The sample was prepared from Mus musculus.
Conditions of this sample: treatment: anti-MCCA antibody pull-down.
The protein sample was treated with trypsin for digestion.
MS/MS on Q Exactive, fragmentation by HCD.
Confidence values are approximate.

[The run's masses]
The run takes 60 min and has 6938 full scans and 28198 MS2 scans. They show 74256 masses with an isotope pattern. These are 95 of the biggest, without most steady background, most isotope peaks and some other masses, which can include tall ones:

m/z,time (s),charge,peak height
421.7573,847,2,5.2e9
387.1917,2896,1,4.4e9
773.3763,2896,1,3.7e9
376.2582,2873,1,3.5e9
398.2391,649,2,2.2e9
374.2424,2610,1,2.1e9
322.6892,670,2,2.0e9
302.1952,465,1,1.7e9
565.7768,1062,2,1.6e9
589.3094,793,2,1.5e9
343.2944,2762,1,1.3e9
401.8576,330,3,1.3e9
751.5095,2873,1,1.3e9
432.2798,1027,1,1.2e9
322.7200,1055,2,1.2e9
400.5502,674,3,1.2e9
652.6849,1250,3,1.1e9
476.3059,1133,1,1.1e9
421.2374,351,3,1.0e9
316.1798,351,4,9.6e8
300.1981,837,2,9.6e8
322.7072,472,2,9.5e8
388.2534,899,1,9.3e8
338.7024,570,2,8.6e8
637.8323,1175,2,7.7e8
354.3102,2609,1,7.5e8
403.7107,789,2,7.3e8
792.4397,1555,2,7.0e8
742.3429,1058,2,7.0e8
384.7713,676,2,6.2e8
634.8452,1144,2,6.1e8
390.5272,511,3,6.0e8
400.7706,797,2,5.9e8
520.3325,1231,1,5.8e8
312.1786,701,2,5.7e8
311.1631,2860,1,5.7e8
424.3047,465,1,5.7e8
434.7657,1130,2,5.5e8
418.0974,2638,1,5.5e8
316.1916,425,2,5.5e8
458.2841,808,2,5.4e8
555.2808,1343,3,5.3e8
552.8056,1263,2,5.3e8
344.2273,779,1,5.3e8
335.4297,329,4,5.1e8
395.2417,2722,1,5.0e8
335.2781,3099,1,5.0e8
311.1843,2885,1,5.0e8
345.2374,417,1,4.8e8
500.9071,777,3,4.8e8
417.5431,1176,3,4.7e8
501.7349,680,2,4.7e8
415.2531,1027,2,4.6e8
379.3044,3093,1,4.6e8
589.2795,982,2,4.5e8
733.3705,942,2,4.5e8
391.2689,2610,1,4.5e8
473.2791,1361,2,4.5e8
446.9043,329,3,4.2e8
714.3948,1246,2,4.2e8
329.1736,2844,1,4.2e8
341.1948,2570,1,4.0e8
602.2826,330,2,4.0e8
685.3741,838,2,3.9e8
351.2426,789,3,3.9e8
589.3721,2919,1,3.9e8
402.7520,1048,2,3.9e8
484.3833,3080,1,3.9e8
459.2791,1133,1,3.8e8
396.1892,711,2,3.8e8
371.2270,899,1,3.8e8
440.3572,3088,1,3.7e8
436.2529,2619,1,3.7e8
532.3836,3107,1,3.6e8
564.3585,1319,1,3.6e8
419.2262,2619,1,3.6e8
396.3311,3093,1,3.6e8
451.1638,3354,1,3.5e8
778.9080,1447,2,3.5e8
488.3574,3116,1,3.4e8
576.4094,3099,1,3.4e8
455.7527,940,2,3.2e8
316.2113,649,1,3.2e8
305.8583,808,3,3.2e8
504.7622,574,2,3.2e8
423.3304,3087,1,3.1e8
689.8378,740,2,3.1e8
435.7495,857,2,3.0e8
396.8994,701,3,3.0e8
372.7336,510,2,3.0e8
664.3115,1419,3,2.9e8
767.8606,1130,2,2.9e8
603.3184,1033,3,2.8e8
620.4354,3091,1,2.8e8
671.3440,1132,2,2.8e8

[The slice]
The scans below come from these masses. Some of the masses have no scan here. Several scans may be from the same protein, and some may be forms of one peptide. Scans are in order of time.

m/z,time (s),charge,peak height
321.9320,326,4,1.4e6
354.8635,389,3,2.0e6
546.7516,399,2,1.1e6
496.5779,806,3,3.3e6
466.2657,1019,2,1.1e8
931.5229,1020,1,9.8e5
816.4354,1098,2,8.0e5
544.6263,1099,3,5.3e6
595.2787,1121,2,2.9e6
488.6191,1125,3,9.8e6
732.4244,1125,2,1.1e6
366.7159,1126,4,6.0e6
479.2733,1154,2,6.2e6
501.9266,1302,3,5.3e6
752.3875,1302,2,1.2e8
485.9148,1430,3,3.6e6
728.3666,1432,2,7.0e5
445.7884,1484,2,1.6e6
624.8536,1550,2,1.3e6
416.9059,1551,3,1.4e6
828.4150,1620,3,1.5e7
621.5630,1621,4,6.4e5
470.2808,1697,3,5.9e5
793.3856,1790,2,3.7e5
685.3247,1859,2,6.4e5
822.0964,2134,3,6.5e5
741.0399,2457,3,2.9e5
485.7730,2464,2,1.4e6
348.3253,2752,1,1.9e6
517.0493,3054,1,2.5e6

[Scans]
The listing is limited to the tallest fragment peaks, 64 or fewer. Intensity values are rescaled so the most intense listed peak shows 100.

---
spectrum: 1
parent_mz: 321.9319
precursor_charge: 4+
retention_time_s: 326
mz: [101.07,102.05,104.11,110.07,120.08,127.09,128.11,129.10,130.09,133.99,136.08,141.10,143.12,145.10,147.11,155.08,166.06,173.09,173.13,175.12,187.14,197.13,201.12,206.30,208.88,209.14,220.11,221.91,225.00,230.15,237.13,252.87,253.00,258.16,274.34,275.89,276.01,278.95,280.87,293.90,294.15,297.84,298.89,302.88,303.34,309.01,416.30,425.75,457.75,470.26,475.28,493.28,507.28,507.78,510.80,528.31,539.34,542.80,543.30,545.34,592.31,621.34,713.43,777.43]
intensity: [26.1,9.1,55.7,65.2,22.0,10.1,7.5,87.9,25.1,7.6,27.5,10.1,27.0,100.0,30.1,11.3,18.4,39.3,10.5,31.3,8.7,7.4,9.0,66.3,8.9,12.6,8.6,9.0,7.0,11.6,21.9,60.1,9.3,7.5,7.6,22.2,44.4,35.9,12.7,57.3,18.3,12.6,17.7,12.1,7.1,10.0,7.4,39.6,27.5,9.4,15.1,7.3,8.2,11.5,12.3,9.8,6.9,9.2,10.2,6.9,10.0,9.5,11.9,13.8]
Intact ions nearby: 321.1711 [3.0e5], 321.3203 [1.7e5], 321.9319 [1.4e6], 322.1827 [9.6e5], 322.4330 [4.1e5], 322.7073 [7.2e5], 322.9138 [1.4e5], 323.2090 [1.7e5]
Assignments: 129.10 = y1-H2O; 110.07 = Imm-H; 425.75 = y7-CH4SO^2+; 147.11 = y1; 457.75 = y7^2+; 130.09 = y1-NH3; 294.15 = y2; 475.28 = y8-CH4SO^2+; 777.43 = y6; 510.80 = y9-CH4SO^2+; 713.43 = y6-CH4SO; 230.15 = y2-CH4SO; 173.13 = a2; 543.30 = y9^2+ isotope; 592.31 = y5; 528.31 = y5-CH4SO; 542.80 = y9^2+; 201.12 = b2; 507.28 = y8^2+
Peptide call: VTAVHK(cam)ANIM(ox)K
Confidence: 0.70

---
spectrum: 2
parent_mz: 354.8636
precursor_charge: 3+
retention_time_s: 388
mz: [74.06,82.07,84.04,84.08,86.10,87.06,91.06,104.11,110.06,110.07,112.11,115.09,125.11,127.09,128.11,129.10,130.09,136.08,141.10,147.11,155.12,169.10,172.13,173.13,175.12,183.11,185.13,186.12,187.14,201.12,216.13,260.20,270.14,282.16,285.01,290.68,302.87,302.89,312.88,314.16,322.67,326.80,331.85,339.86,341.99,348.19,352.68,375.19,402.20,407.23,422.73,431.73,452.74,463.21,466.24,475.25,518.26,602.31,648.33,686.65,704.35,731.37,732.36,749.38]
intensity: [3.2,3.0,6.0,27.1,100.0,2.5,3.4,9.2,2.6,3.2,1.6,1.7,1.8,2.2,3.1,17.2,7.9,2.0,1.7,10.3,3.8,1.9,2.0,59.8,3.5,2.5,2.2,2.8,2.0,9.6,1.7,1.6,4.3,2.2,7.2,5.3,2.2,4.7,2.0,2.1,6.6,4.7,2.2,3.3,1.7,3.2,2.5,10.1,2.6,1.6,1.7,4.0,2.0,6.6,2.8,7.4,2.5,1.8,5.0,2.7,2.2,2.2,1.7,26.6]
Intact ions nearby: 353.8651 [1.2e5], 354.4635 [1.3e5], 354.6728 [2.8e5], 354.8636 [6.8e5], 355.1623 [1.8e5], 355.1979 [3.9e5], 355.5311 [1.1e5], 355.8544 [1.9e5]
Assignments: 86.10 = Imm-L/I; 173.13 = a2; 84.08 = Imm-K-NH3; 749.38 = y6; 129.10 = y1-H2O; 147.11 = y1; 375.19 = y6^2+; 201.12 = b2; 130.09 = y1-NH3; 475.25 = y8^2+; 463.21 = y4; 648.33 = y5; 431.73 = y7^2+; 348.19 = y3; 74.06 = y1^2+; 466.24 = y8-H2O^2+; 402.20 = internal-TK(cam)D; 183.11 = b2-H2O; 87.06 = Imm-N; 731.37 = y6-H2O; 732.36 = y6-NH3; 422.73 = y7-H2O^2+; 216.13 = y2-H2O
Peptide call: LSITK(cam)DNSK
Confidence: 0.75

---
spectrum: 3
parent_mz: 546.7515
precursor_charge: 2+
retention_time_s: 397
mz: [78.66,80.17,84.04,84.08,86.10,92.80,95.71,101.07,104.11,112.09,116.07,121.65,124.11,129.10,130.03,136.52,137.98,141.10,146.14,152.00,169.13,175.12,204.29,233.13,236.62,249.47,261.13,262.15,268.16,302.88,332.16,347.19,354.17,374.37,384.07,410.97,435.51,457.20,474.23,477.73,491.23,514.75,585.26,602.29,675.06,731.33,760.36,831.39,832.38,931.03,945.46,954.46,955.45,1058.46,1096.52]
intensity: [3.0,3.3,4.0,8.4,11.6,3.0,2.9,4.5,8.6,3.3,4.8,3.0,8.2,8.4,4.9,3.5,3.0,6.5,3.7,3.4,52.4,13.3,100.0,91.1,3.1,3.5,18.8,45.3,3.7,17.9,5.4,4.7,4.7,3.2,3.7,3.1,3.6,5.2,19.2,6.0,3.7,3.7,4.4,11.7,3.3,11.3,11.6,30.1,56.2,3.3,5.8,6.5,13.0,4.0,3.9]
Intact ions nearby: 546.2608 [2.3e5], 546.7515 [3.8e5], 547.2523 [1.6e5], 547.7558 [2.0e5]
Assignments: 233.13 = a2; 832.38 = y7; 262.15 = y2; 474.23 = y4; 261.13 = b2; 175.12 = y1; 602.29 = y5; 86.10 = Imm-L/I; 731.33 = y6; 945.46 = y8; 457.20 = y4-NH3; 101.07 = Imm-Q; 585.26 = y5-NH3; 84.04 = Imm-E-H2O; 514.75 = precursor-CH4SO^2+; 112.09 = Imm-R-NH3
Peptide call: M(ox)ITEQPDSR
Confidence: 0.99

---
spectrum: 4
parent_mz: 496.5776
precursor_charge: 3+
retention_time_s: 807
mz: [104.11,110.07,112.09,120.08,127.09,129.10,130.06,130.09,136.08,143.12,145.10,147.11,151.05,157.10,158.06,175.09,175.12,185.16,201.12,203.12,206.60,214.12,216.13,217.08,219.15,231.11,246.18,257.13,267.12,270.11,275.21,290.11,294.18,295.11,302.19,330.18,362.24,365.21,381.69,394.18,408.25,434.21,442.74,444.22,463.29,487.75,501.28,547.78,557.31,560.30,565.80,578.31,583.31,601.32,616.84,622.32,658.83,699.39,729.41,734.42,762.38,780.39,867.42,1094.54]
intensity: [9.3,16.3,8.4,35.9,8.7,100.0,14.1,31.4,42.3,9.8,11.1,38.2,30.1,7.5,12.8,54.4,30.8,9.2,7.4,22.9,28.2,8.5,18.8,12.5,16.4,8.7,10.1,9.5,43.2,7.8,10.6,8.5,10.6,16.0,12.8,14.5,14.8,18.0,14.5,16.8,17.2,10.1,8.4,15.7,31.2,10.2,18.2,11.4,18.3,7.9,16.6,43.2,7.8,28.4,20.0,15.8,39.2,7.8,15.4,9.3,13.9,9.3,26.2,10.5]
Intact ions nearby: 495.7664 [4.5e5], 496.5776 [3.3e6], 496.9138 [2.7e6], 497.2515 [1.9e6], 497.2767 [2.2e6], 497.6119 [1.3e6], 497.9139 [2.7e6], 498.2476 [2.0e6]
Assignments: 129.10 = y1-H2O; 578.31 = y5; 267.12 = a2; 147.11 = y1; 120.08 = Imm-F; 130.09 = y1-NH3; 463.29 = y4; 867.42 = y7; 557.31 = b6-CH4SO; 394.18 = b3; 295.11 = b2; 444.22 = b5-CH4SO; 362.24 = y3; 330.18 = b3-CH4SO; 381.69 = y6-H2O^2+; 762.38 = y6-H2O; 547.78 = y10^2+; 275.21 = y2; 1094.54 = y10; 434.21 = y7^2+; 780.39 = y6; 231.11 = b2-CH4SO; 214.12 = internal-VGG; 560.30 = y5-H2O
Peptide call: M(ox)FVGGLSW(ox)DTSKK
Confidence: 0.90

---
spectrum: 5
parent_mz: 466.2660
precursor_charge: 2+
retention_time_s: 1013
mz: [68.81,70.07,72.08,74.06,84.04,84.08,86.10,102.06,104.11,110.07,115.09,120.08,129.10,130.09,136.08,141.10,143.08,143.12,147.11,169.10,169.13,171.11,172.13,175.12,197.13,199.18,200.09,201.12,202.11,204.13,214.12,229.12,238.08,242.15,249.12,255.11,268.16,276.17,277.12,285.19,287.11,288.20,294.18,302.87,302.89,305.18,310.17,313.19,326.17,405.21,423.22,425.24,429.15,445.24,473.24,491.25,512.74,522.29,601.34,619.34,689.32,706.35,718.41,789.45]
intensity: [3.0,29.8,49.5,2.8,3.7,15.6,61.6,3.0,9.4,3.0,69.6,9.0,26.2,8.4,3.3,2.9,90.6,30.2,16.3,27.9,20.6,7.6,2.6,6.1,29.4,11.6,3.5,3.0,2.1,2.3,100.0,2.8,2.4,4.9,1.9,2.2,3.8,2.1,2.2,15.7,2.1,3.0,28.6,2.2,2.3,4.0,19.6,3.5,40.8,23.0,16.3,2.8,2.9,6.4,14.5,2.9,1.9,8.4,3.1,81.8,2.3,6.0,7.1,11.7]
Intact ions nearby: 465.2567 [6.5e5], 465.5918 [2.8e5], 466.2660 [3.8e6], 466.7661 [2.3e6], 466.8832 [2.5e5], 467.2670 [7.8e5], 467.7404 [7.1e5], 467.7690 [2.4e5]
Assignments: 214.12 = b3; 143.08 = b2; 619.34 = y5; 115.09 = a2; 72.08 = Imm-V; 326.17 = internal-PVE; 143.12 = internal-AV-CO; 70.07 = Imm-P; 197.13 = internal-VP; 294.18 = y2; 129.10 = y1-H2O; 405.21 = y3-H2O; 169.13 = internal-VP-CO; 310.17 = y5^2+; 147.11 = y1; 423.22 = y3; 285.19 = a4; 84.08 = Imm-K-NH3; 473.24 = internal-PVEF; 789.45 = y7; 120.08 = Imm-F; 522.29 = y4; 130.09 = y1-NH3; 171.11 = internal-AV; 718.41 = y6; 242.15 = internal-AAV; 268.16 = internal-AVP; 84.04 = Imm-E-H2O; 313.19 = b4; 601.34 = y5-H2O; 201.12 = internal-VE-CO; 102.06 = Imm-E; 229.12 = internal-VE; 425.24 = internal-VPVE; 277.12 = internal-EF; 276.17 = y2-H2O; 249.12 = internal-EF-CO
Peptide call: AAAVPVEFK
Confidence: 0.99

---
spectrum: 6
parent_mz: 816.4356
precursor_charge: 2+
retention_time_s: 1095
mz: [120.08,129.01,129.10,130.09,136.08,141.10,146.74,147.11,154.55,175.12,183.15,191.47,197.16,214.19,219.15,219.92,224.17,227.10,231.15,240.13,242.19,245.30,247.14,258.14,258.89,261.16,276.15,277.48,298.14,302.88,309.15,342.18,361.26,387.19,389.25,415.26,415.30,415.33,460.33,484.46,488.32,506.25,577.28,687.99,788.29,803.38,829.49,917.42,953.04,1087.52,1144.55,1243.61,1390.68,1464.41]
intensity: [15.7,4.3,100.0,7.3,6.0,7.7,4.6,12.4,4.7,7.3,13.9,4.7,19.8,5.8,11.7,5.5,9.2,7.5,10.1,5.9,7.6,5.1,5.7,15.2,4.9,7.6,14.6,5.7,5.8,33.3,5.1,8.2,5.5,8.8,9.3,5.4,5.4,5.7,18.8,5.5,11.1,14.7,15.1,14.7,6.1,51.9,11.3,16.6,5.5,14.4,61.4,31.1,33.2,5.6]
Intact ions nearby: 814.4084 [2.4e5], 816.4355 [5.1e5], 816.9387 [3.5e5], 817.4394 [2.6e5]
Assignments: 129.10 = y1-H2O; 1144.55 = y11; 803.38 = y7; 1390.68 = y13; 1243.61 = y12; 460.33 = a4; 917.42 = y8; 120.08 = Imm-F; 258.14 = y2-H2O; 577.28 = y5; 506.25 = y4; 276.15 = y2; 1087.52 = y10; 147.11 = y1; 219.15 = internal-FV-CO; 829.49 = b8; 488.32 = b4; 389.25 = b3; 224.17 = b2-H2O; 387.19 = y3-H2O; 342.18 = internal-GGLN; 261.16 = internal-IF; 242.19 = b2; 227.10 = internal-PE; 130.09 = y1-NH3; 214.19 = a2; 298.14 = internal-PEA; 247.14 = internal-FV; 361.26 = a3
Peptide call: KIFVGGLNPEATEEK
Confidence: 0.99

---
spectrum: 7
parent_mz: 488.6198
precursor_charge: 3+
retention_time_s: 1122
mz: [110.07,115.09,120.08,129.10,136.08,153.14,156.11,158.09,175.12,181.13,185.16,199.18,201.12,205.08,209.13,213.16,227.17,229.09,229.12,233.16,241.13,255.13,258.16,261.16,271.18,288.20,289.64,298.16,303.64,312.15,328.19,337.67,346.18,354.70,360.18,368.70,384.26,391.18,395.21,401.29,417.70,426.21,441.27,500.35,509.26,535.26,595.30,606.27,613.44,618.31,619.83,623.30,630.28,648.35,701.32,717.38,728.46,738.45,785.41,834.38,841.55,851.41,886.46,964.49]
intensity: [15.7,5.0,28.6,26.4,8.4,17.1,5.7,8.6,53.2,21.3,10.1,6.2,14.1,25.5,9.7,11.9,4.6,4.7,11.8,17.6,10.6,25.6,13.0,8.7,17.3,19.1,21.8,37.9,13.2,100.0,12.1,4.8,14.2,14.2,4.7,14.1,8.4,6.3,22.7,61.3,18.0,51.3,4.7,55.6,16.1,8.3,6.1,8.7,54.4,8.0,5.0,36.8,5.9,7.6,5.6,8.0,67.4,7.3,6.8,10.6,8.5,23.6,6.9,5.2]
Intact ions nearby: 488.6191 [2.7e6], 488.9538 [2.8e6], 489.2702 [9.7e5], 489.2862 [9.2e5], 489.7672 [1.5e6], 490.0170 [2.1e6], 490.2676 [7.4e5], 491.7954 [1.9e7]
Assignments: 312.15 = b5^2+; 728.46 = y6; 401.29 = y3; 500.35 = y4; 613.44 = y5; 175.12 = y1; 426.21 = b7^2+; 623.30 = b5; 255.13 = b4^2+; 851.41 = b7; 395.21 = b3; 288.20 = y2; 417.70 = b7-NH3^2+; 271.18 = y2-NH3; 509.26 = b4; 110.07 = Imm-H; 368.70 = b6^2+; 201.12 = internal-LD-CO; 303.64 = b5-NH3^2+; 258.16 = b2; 328.19 = internal-DLV; 213.16 = internal-LV; 229.12 = internal-LD; 834.38 = b7-NH3; 241.13 = b2-NH3; 185.16 = internal-LV-CO; 606.27 = b5-NH3; 158.09 = y1-NH3; 841.55 = y7; 384.26 = y3-NH3; 199.18 = internal-II-CO; 595.30 = a5; 964.49 = b8; 441.27 = internal-LDLV; 360.18 = b6-NH3^2+; 229.09 = internal-NN; 227.17 = internal-II
Peptide call: TRHNNLDLVIIR
Confidence: 0.99

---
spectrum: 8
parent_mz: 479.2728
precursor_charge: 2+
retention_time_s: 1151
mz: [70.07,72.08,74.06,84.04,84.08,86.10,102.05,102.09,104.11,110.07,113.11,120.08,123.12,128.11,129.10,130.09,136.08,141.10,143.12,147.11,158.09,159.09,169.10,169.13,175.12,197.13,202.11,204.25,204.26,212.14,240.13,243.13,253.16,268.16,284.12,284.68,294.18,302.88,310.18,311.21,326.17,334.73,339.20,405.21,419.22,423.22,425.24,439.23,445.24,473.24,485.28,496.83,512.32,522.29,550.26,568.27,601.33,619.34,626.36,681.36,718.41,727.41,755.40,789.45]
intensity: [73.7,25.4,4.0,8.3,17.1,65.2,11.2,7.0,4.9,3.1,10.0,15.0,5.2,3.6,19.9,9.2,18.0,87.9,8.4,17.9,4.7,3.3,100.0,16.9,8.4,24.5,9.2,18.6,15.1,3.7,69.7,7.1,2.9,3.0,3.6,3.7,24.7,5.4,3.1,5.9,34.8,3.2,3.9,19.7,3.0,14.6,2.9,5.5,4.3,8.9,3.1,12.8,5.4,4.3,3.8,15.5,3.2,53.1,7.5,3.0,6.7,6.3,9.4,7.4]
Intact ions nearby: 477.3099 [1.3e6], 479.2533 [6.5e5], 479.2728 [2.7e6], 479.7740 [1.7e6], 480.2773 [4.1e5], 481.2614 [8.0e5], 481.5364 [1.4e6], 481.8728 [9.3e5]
Against scan 5, this peptide measures about 26.01 Da heavier. The peaks in common include that scan's y1, y2, y3, y4, y5, y5^2+, y6 and y7. Moved by the same mass: that scan's b2 to 169.10, b3 to 240.13, b4 to 339.20.
Assignments: 169.10 = b2; 141.10 = a2; 70.07 = Imm-P; 240.13 = b3; 619.34 = y5; 326.17 = internal-PVE; 72.08 = Imm-V; 294.18 = y2; 197.13 = internal-VP; 129.10 = y1-H2O; 405.21 = y3-H2O; 147.11 = y1; 84.08 = Imm-K-NH3; 169.13 = internal-VP-CO; 120.08 = Imm-F; 423.22 = y3; 102.05 = Imm-E; 130.09 = y1-NH3; 473.24 = internal-PVEF; 84.04 = Imm-E-H2O; 789.45 = y7; 718.41 = y6; 311.21 = a4; 522.29 = y4; 339.20 = b4; 212.14 = a3; 601.33 = y5-H2O; 310.18 = y5^2+; 268.16 = internal-AVP; 425.24 = internal-VPVE
Peptide call: (+26)-AAAVPVEFK
Confidence: 0.85

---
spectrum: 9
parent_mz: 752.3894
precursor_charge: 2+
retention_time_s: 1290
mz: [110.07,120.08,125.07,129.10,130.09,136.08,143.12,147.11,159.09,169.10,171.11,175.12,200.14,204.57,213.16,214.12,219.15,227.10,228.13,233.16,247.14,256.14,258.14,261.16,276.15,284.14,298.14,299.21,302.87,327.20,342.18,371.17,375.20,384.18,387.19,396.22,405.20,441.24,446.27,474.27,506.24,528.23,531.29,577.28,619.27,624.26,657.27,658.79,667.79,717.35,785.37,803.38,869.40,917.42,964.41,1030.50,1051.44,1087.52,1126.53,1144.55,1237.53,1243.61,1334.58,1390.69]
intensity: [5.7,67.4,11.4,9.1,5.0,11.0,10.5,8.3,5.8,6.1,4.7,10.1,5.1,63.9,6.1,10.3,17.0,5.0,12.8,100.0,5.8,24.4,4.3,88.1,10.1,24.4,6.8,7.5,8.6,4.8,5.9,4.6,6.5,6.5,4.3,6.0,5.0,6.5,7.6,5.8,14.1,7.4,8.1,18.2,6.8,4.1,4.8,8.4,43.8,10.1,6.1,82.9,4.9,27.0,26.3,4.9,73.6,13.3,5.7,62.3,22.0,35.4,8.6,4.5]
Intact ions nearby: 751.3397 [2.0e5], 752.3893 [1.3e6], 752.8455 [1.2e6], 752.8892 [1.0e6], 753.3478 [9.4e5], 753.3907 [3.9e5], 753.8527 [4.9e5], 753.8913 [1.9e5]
Against scan 6, the neutral mass is about 128.09 Da lighter. Shared peaks include that scan's y4, y5, y7, y8, y10, y11, y12 and y13. Shifted by that mass: that scan's b3 to 261.16 (b2 here).
Assignments: 233.16 = a2; 261.16 = b2; 803.38 = y7; 120.08 = Imm-F; 1144.55 = y11; 1243.61 = y12; 917.42 = y8; 577.28 = y5; 219.15 = internal-FV-CO; 506.24 = y4; 1087.52 = y10; 228.13 = internal-LN; 214.12 = internal-VGG; 276.15 = y2; 129.10 = y1-H2O; 147.11 = y1; 446.27 = a5; 528.23 = internal-PEATE; 298.14 = internal-PEA; 785.37 = y7-H2O; 342.18 = internal-GGLN; 247.14 = internal-FV; 474.27 = b5; 1126.53 = y11-H2O; 200.14 = internal-LN-CO; 130.09 = y1-NH3; 405.20 = y3; 227.10 = internal-PE; 1030.50 = y9; 327.20 = internal-VGGL; 657.27 = internal-PEATEE; 1390.69 = y13; 387.19 = y3-H2O; 258.14 = y2-H2O
Peptide call: IFVGGLNPEATEEK
Confidence: 0.99
Further peaks fit a co-eluting peptide: GLPWSC(cam)SADEVQR (2+, m/z 752.85): 171.11 = b2; 175.12 = y1; 531.29 = y4; 717.35 = y6; 964.41 = y8; 1051.44 = y9; 1237.53 = y10; 1334.58 = y11

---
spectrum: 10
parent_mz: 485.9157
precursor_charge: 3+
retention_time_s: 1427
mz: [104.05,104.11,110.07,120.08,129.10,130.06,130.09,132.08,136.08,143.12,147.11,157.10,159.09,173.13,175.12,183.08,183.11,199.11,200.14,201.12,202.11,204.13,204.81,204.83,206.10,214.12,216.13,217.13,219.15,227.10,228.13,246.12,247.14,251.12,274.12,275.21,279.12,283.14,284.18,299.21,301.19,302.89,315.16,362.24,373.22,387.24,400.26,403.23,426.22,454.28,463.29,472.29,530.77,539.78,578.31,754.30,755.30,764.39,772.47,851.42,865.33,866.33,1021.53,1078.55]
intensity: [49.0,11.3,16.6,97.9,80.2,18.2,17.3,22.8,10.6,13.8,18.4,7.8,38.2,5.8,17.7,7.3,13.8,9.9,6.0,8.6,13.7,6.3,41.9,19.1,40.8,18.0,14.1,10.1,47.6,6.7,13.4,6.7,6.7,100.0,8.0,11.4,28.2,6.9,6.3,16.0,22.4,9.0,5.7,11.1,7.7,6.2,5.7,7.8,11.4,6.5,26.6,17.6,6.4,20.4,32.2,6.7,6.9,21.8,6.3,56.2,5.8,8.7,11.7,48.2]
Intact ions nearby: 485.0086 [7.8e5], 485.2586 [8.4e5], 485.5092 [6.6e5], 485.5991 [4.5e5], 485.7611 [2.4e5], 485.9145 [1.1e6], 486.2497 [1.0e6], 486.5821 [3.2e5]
Compared with scan 4, this peptide measures about 31.99 Da lighter. The peaks in common include that scan's y1, y2, y3, y4 and y5.
Assignments: 251.12 = a2; 120.08 = Imm-F; 129.10 = y1-H2O; 851.42 = y7; 104.05 = Imm-M; 1078.55 = y10; 219.15 = internal-FV-CO; 159.09 = Imm-W; 578.31 = y5; 279.12 = b2; 463.29 = y4; 764.39 = y6; 539.78 = y10^2+; 147.11 = y1; 214.12 = internal-VGG; 130.09 = y1-NH3; 216.13 = internal-SK; 183.11 = internal-LS-H2O; 228.13 = internal-GGL; 1021.53 = y9; 426.22 = y7^2+; 275.21 = y2; 362.24 = y3; 201.12 = internal-LS; 274.12 = internal-SW; 157.10 = internal-VG; 247.14 = internal-FV; 246.12 = internal-SW-CO; 530.77 = y10-H2O^2+; 173.13 = internal-LS-CO; 315.16 = internal-GGLS
Peptide call: MFVGGLSWDTSKK
Confidence: 0.99

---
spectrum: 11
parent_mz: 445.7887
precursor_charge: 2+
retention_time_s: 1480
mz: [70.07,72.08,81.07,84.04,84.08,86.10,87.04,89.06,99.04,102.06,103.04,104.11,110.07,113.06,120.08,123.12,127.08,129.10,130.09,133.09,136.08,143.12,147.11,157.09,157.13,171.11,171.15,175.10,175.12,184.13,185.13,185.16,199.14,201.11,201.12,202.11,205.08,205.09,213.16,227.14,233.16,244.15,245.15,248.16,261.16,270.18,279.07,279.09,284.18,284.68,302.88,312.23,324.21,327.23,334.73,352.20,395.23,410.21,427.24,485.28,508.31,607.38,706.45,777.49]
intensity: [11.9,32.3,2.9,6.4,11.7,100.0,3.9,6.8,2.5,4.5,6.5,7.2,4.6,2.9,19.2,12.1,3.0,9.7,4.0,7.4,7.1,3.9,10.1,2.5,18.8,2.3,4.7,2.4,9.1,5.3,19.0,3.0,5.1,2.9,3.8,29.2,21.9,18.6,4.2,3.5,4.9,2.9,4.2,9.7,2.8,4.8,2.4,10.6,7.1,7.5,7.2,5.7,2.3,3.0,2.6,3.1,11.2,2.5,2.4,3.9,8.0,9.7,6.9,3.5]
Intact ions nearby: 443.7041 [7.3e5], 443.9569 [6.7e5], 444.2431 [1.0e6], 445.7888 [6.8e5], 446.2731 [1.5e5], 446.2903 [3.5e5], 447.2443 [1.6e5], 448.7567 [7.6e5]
Assignments: 86.10 = Imm-L/I; 72.08 = Imm-V; 120.08 = Imm-F; 185.13 = b2; 157.13 = a2; 84.08 = Imm-K-NH3; 395.23 = y3; 147.11 = y1; 129.10 = y1-H2O; 607.38 = y5; 248.16 = y2; 508.31 = y4; 706.45 = y6; 312.23 = internal-VVL; 199.14 = internal-VV; 233.16 = internal-LF-CO; 270.18 = internal-AVV; 171.15 = internal-VV-CO; 213.16 = internal-VL; 130.09 = y1-NH3; 143.12 = internal-AV-CO; 777.49 = y7; 185.16 = internal-VL-CO; 261.16 = internal-LF; 171.11 = internal-AV
Peptide call: LAVVLFTK
Confidence: 0.99

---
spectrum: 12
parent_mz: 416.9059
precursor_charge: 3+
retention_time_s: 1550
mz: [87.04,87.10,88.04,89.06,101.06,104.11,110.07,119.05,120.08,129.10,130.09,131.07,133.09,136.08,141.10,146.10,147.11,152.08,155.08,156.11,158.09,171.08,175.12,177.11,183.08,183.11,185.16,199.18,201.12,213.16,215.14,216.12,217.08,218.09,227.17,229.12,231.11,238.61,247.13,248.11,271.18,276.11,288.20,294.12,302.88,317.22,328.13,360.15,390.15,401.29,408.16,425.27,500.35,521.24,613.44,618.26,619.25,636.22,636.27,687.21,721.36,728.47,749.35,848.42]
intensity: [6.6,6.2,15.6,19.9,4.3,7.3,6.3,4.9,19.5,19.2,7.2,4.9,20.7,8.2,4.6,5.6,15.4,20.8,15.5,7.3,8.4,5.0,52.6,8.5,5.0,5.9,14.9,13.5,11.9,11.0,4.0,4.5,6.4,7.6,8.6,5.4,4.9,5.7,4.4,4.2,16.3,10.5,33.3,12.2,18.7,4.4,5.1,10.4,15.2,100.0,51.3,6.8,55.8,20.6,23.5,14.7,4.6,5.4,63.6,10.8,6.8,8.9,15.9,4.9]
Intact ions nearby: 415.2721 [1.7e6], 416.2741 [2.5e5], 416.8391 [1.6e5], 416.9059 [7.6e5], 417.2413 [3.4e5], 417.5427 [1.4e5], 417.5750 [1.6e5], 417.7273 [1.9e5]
Compared with scan 7, this peptide measures about 215.14 Da lighter. Shared peaks include that scan's y1, y2, y3, y4, y5 and y6. Shifted by that mass: that scan's b4 to 294.12 (b2 here), b5 to 408.16 (b3 here), b7 to 636.27 (b5 here), b8 to 749.35 (b6 here).
Assignments: 401.29 = y3; 636.27 = b5; 500.35 = y4; 175.12 = y1; 408.16 = b3; 288.20 = y2; 613.44 = y5; 152.08 = a1; 521.24 = b4; 271.18 = y2-NH3; 749.35 = b6; 88.04 = Imm-D; 390.15 = b3-H2O; 185.16 = internal-LV-CO; 618.26 = b5-H2O; 199.18 = internal-II-CO; 294.12 = b2; 201.12 = internal-LD-CO; 213.16 = internal-LV; 276.11 = b2-H2O; 728.47 = y6; 227.17 = internal-II; 158.09 = y1-NH3; 721.36 = a6; 110.07 = Imm-H; 229.12 = internal-LD; 848.42 = b7; 619.25 = b5-NH3
Peptide call: (ac)-HNNLDLVIIR
Confidence: 0.85

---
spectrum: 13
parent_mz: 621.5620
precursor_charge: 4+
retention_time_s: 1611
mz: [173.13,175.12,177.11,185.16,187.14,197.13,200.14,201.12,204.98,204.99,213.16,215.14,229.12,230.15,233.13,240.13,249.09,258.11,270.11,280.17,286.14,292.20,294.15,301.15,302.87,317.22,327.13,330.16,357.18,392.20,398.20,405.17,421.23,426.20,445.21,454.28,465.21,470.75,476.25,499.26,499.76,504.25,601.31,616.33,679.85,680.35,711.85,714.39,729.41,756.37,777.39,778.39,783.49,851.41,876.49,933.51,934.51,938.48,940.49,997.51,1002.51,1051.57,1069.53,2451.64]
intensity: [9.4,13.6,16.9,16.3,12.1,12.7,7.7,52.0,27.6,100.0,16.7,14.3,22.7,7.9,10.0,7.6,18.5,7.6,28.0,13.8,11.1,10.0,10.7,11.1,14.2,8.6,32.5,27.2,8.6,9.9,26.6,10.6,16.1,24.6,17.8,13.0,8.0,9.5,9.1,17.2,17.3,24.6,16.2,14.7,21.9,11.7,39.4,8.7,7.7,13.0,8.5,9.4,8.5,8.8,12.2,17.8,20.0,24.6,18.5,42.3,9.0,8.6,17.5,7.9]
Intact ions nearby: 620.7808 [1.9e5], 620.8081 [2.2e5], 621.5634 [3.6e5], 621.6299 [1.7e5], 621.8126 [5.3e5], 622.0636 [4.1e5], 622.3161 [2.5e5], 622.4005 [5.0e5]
Assignments: 201.12 = a2; 997.51 = y9; 711.85 = y14^2+; 327.13 = internal-PGDG; 270.11 = internal-PGD; 426.20 = internal-PGDGV; 504.25 = b5; 229.12 = b2; 679.85 = y14-CH4SO^2+; 934.51 = y9-CH4SO isotope; 940.49 = y8; 445.21 = internal-PVTM(ox); 933.51 = y9-CH4SO; 499.76 = y9^2+ isotope; 499.26 = y9^2+; 454.28 = y4; 286.14 = b3; 405.17 = internal-EGAF; 470.75 = y8^2+; 476.25 = a5; 714.39 = y6; 317.22 = y3; 357.18 = b4; 258.11 = internal-EGA
Peptide call: VEGAFPVTM(ox)LPGDGVGPELM(ox)HAVK
Confidence: 0.90

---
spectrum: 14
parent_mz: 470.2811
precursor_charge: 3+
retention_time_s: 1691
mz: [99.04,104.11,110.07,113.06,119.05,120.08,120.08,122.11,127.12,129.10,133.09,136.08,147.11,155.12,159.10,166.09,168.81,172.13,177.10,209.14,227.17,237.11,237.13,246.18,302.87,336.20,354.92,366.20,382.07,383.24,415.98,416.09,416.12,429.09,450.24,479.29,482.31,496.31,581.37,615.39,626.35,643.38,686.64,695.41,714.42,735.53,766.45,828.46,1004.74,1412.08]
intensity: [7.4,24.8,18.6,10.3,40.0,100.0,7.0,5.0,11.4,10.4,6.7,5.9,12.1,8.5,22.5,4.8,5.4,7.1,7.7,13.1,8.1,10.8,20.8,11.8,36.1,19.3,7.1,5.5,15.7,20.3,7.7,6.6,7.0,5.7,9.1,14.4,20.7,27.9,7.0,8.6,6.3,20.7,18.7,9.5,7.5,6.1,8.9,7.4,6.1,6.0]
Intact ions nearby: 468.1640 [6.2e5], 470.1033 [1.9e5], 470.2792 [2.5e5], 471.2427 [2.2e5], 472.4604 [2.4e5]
Assignments: 120.08 = Imm-F; 496.31 = b4; 237.13 = internal-VH; 643.38 = b5; 482.31 = y4; 336.20 = internal-VVH; 110.07 = Imm-H; 479.29 = b4-NH3; 209.14 = internal-VH-CO; 147.11 = y1; 246.18 = y2; 127.12 = a1; 129.10 = y1-H2O; 695.41 = y6; 450.24 = internal-NVVH; 766.45 = y7; 615.39 = a5; 155.12 = b1; 714.42 = b6; 828.46 = b7; 581.37 = y5; 626.35 = b5-NH3; 366.20 = b3-NH3
Peptide call: (+26)-KLDLFANVVHVK
Confidence: 0.90

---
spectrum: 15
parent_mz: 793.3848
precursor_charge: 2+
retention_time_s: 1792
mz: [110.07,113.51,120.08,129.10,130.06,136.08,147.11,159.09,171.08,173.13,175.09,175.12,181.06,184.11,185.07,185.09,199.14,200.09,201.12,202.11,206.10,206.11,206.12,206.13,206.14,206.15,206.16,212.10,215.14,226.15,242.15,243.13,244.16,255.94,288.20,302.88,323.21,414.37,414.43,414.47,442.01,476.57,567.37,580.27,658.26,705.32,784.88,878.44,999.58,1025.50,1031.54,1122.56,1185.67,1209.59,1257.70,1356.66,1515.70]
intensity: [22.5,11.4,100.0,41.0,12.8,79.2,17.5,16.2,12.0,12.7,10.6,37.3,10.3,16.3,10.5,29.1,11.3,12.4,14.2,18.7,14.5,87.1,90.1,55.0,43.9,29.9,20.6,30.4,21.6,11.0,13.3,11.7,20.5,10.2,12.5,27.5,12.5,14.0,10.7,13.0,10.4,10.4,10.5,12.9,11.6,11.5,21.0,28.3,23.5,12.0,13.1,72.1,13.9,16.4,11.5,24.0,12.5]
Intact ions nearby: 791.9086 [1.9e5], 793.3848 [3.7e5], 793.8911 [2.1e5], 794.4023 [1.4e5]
Assignments: 120.08 = Imm-F; 1122.56 = y9; 175.12 = y1; 212.10 = b2-H2O; 878.44 = y7; 1356.66 = y11; 784.88 = precursor-NH3^2+; 1209.59 = y10; 580.27 = y4; 288.20 = y2; 1025.50 = y8
Peptide call: QTFSPFGQIM(diox)EIR
Confidence: 0.90

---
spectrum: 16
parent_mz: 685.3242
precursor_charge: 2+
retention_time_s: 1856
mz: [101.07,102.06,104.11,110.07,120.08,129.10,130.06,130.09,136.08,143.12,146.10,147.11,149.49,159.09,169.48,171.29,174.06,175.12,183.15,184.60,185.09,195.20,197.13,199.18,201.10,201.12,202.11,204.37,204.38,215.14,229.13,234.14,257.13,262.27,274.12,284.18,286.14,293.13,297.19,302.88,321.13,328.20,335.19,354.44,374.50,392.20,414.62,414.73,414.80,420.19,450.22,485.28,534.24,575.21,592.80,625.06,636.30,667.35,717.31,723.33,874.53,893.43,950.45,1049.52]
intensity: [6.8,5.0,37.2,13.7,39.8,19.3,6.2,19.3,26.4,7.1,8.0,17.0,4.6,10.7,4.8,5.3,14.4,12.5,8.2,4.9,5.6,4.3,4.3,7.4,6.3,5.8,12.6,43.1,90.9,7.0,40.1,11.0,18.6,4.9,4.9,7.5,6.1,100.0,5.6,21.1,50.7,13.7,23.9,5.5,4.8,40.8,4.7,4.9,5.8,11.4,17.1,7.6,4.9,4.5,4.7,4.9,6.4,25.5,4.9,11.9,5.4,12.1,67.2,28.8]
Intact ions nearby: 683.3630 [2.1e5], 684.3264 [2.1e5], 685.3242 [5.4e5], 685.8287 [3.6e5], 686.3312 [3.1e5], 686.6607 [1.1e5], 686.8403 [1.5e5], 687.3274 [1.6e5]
Assignments: 293.13 = a2; 950.45 = y9; 321.13 = b2; 392.20 = a3; 120.08 = Imm-F; 1049.52 = y10; 335.19 = y3; 130.09 = y1-NH3; 129.10 = y1-H2O; 257.13 = b2-CH4SO; 450.22 = y4; 147.11 = y1; 174.06 = b1; 893.43 = y8; 723.33 = y6; 420.19 = b3; 234.14 = y2; 159.09 = Imm-W; 636.30 = y5; 201.12 = internal-LS; 534.24 = b5
Peptide call: (+26)-M(ox)FVGGLSWDTSK
Confidence: 0.90

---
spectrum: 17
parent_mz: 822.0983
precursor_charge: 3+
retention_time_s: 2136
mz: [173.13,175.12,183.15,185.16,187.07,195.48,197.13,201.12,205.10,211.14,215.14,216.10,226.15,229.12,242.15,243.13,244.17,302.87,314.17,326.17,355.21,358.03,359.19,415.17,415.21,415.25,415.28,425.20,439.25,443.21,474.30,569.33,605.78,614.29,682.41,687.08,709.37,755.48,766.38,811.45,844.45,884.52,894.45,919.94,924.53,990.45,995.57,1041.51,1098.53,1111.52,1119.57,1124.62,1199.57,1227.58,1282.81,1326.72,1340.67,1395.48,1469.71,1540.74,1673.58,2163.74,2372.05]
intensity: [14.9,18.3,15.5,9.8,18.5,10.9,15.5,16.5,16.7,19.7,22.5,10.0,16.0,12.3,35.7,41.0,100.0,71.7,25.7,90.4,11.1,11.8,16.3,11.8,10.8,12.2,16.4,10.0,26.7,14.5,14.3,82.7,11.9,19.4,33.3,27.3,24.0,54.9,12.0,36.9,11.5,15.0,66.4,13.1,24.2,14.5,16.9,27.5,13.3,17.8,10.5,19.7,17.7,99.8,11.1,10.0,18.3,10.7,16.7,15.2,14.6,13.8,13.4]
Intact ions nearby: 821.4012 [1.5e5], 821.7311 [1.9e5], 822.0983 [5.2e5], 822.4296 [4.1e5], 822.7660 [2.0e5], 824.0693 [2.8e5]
Assignments: 244.17 = y2; 1227.58 = b10; 326.17 = internal-PID; 569.33 = y5; 894.45 = b7; 243.13 = internal-EI; 811.45 = y7; 682.41 = y6; 1041.51 = b8; 439.25 = internal-LPID; 314.17 = internal-IEA; 924.53 = y8; 709.37 = b5; 215.14 = internal-EI-CO; 1124.62 = y10; 211.14 = internal-LP; 614.29 = b10^2+; 187.07 = internal-GE; 1340.67 = b11; 1199.57 = a10; 995.57 = y9; 205.10 = internal-FG; 1469.71 = b12; 201.12 = internal-ID-CO; 359.19 = y3; 226.15 = y2-H2O; 183.15 = internal-LP-CO; 1540.74 = b13; 443.21 = internal-EIEA; 1098.53 = b9; 229.12 = internal-ID; 766.38 = b6; 605.78 = b10-NH3^2+
Peptide call: IREYFGQFGEIEAIELPIDPK
Confidence: 0.99

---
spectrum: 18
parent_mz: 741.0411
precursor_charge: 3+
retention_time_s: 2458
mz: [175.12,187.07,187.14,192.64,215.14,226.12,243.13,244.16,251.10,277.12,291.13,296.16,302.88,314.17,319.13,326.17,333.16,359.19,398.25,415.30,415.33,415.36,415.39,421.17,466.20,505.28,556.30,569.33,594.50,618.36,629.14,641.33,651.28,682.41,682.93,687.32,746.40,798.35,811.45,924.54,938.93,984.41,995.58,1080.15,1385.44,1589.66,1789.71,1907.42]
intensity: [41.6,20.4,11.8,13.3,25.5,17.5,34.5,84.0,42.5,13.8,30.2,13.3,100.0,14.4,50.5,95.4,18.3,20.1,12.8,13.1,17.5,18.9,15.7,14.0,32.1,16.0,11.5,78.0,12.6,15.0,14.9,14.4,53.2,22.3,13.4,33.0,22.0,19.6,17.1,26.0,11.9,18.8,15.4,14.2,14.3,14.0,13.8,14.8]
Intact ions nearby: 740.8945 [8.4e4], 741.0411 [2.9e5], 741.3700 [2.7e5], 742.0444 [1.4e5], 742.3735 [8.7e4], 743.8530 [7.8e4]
Relative to scan 17, this peptide measures about 243.17 Da lighter. The peaks in common include scan 17's y2, y3, y5, y6, y7, y8 and y9. Shifted by that mass: scan 17's b5 to 466.20 (b3 here), b7 to 651.28 (b5 here), b8 to 798.35 (b6 here), b10 to 984.41 (b8 here).
Assignments: 326.17 = internal-PID; 244.16 = y2; 569.33 = y5; 651.28 = b5; 319.13 = b2; 466.20 = b3; 291.13 = a2; 924.54 = y8; 682.41 = y6; 359.19 = y3; 798.35 = b6; 984.41 = b8; 333.16 = internal-FGQ; 811.45 = y7; 995.58 = y9; 314.17 = internal-IEA; 296.16 = internal-IEA-H2O
Peptide call: (+26)-EYFGQFGEIEAIELPIDPK
Confidence: 0.90

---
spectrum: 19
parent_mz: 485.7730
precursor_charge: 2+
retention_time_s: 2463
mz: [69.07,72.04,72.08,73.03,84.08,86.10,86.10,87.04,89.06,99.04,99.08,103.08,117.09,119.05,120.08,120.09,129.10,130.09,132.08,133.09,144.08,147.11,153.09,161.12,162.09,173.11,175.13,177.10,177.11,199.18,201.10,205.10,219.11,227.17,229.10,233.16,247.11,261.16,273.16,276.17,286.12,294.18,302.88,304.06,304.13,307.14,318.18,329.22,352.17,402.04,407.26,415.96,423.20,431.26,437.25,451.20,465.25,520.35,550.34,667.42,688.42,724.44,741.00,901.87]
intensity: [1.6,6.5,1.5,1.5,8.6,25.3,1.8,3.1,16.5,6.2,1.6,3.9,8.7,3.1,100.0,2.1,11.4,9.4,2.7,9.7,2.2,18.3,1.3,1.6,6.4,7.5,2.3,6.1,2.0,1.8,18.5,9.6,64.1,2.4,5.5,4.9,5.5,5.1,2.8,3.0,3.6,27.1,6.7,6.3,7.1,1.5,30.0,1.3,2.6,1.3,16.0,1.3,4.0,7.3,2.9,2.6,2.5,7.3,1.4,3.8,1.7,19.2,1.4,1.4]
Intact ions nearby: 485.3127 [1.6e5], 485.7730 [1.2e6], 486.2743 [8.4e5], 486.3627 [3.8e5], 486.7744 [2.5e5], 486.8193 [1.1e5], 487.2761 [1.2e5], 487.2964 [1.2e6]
Assignments: 120.08 = Imm-F; 219.11 = a2; 318.18 = internal-GFI; 294.18 = y2; 86.10 = Imm-L/I; 724.44 = y6; 147.11 = y1; 407.26 = y3; 129.10 = y1-H2O; 205.10 = internal-FG; 130.09 = y1-NH3; 84.08 = Imm-K-NH3; 520.35 = y4; 431.26 = internal-GFIL; 304.13 = b3; 72.04 = a1; 177.10 = internal-FG-CO; 247.11 = b2; 229.10 = b2-H2O; 261.16 = internal-FI; 233.16 = internal-FI-CO; 423.20 = a4; 667.42 = y5; 286.12 = b3-H2O; 276.17 = y2-H2O; 451.20 = b4; 352.17 = internal-FGF; 465.25 = internal-FGFI; 227.17 = internal-IL; 199.18 = internal-IL-CO
Peptide call: (ac)-GFGFILFK
Confidence: 0.85

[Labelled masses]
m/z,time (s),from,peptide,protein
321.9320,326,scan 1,VTAVHK(cam)ANIM(ox)K (uncertain),"Idh3b, if the peptide is right"
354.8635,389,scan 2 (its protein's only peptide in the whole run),LSITK(cam)DNSK (uncertain),"Ighv2-5, if the peptide is right (rests on one peptide)"
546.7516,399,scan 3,M(ox)ITEQPDSR,Tial1
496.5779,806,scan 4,M(ox)FVGGLSW(ox)DTSKK,Hnrnpab
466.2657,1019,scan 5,AAAVPVEFK,Idh3b
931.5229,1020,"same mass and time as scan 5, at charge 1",AAAVPVEFK,Idh3b
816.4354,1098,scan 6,KIFVGGLNPEATEEK,Hnrnpab
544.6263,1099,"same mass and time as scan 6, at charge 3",KIFVGGLNPEATEEK,Hnrnpab
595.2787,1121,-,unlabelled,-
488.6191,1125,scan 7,TRHNNLDLVIIR,Idh3b
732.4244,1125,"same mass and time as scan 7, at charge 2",TRHNNLDLVIIR,Idh3b
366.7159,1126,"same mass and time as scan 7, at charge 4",TRHNNLDLVIIR,Idh3b
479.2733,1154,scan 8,(+26)-AAAVPVEFK,Idh3b
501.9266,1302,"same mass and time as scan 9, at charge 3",IFVGGLNPEATEEK,Hnrnpab
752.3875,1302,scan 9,IFVGGLNPEATEEK,Hnrnpab
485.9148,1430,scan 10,MFVGGLSWDTSKK,Hnrnpab
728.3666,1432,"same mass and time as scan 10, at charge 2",MFVGGLSWDTSKK,Hnrnpab
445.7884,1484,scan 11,LAVVLFTK,Rdh13
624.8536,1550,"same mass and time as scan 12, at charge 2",(ac)-HNNLDLVIIR,Idh3b
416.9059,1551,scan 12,(ac)-HNNLDLVIIR,Idh3b
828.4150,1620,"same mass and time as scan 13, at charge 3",VEGAFPVTM(ox)LPGDGVGPELM(ox)HAVK,Idh3b
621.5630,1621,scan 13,VEGAFPVTM(ox)LPGDGVGPELM(ox)HAVK,Idh3b
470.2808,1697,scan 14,(+26)-KLDLFANVVHVK,Idh3b
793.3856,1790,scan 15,QTFSPFGQIM(diox)EIR,Tial1 (or a close relative)
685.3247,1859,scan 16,(+26)-M(ox)FVGGLSWDTSK,Hnrnpab
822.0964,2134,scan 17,IREYFGQFGEIEAIELPIDPK,Hnrnpab
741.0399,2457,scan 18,(+26)-EYFGQFGEIEAIELPIDPK,Hnrnpab
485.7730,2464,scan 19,(ac)-GFGFILFK,Hnrnpab
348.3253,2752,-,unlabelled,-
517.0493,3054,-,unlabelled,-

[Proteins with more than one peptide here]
- Scans 3 and 15: 2 peptides of Nucleolysin TIAR (Tial1, P70318). These scans cover residues 40-48 and 240-252 of its 392 residues. 1 of the peptides could also come from a close relative.
- Scans 4, 6, 9, 10, 16, 17, 18 and 19: 7 peptides of Heterogeneous nuclear ribonucleoprotein A/B (Hnrnpab, Q99020). These scans cover residues 77-89, 117-124 and 160-195 of its 285 residues.
- Scans 5, 7, 8, 12, 13 and 14: 5 peptides of Isocitrate dehydrogenase [NAD] subunit, mitochondrial (Idh3b, A0A668KL51). These scans cover residues 44-67, 72-80, 134-145 and 152-163 of its 380 residues. Scan 1 may belong here too.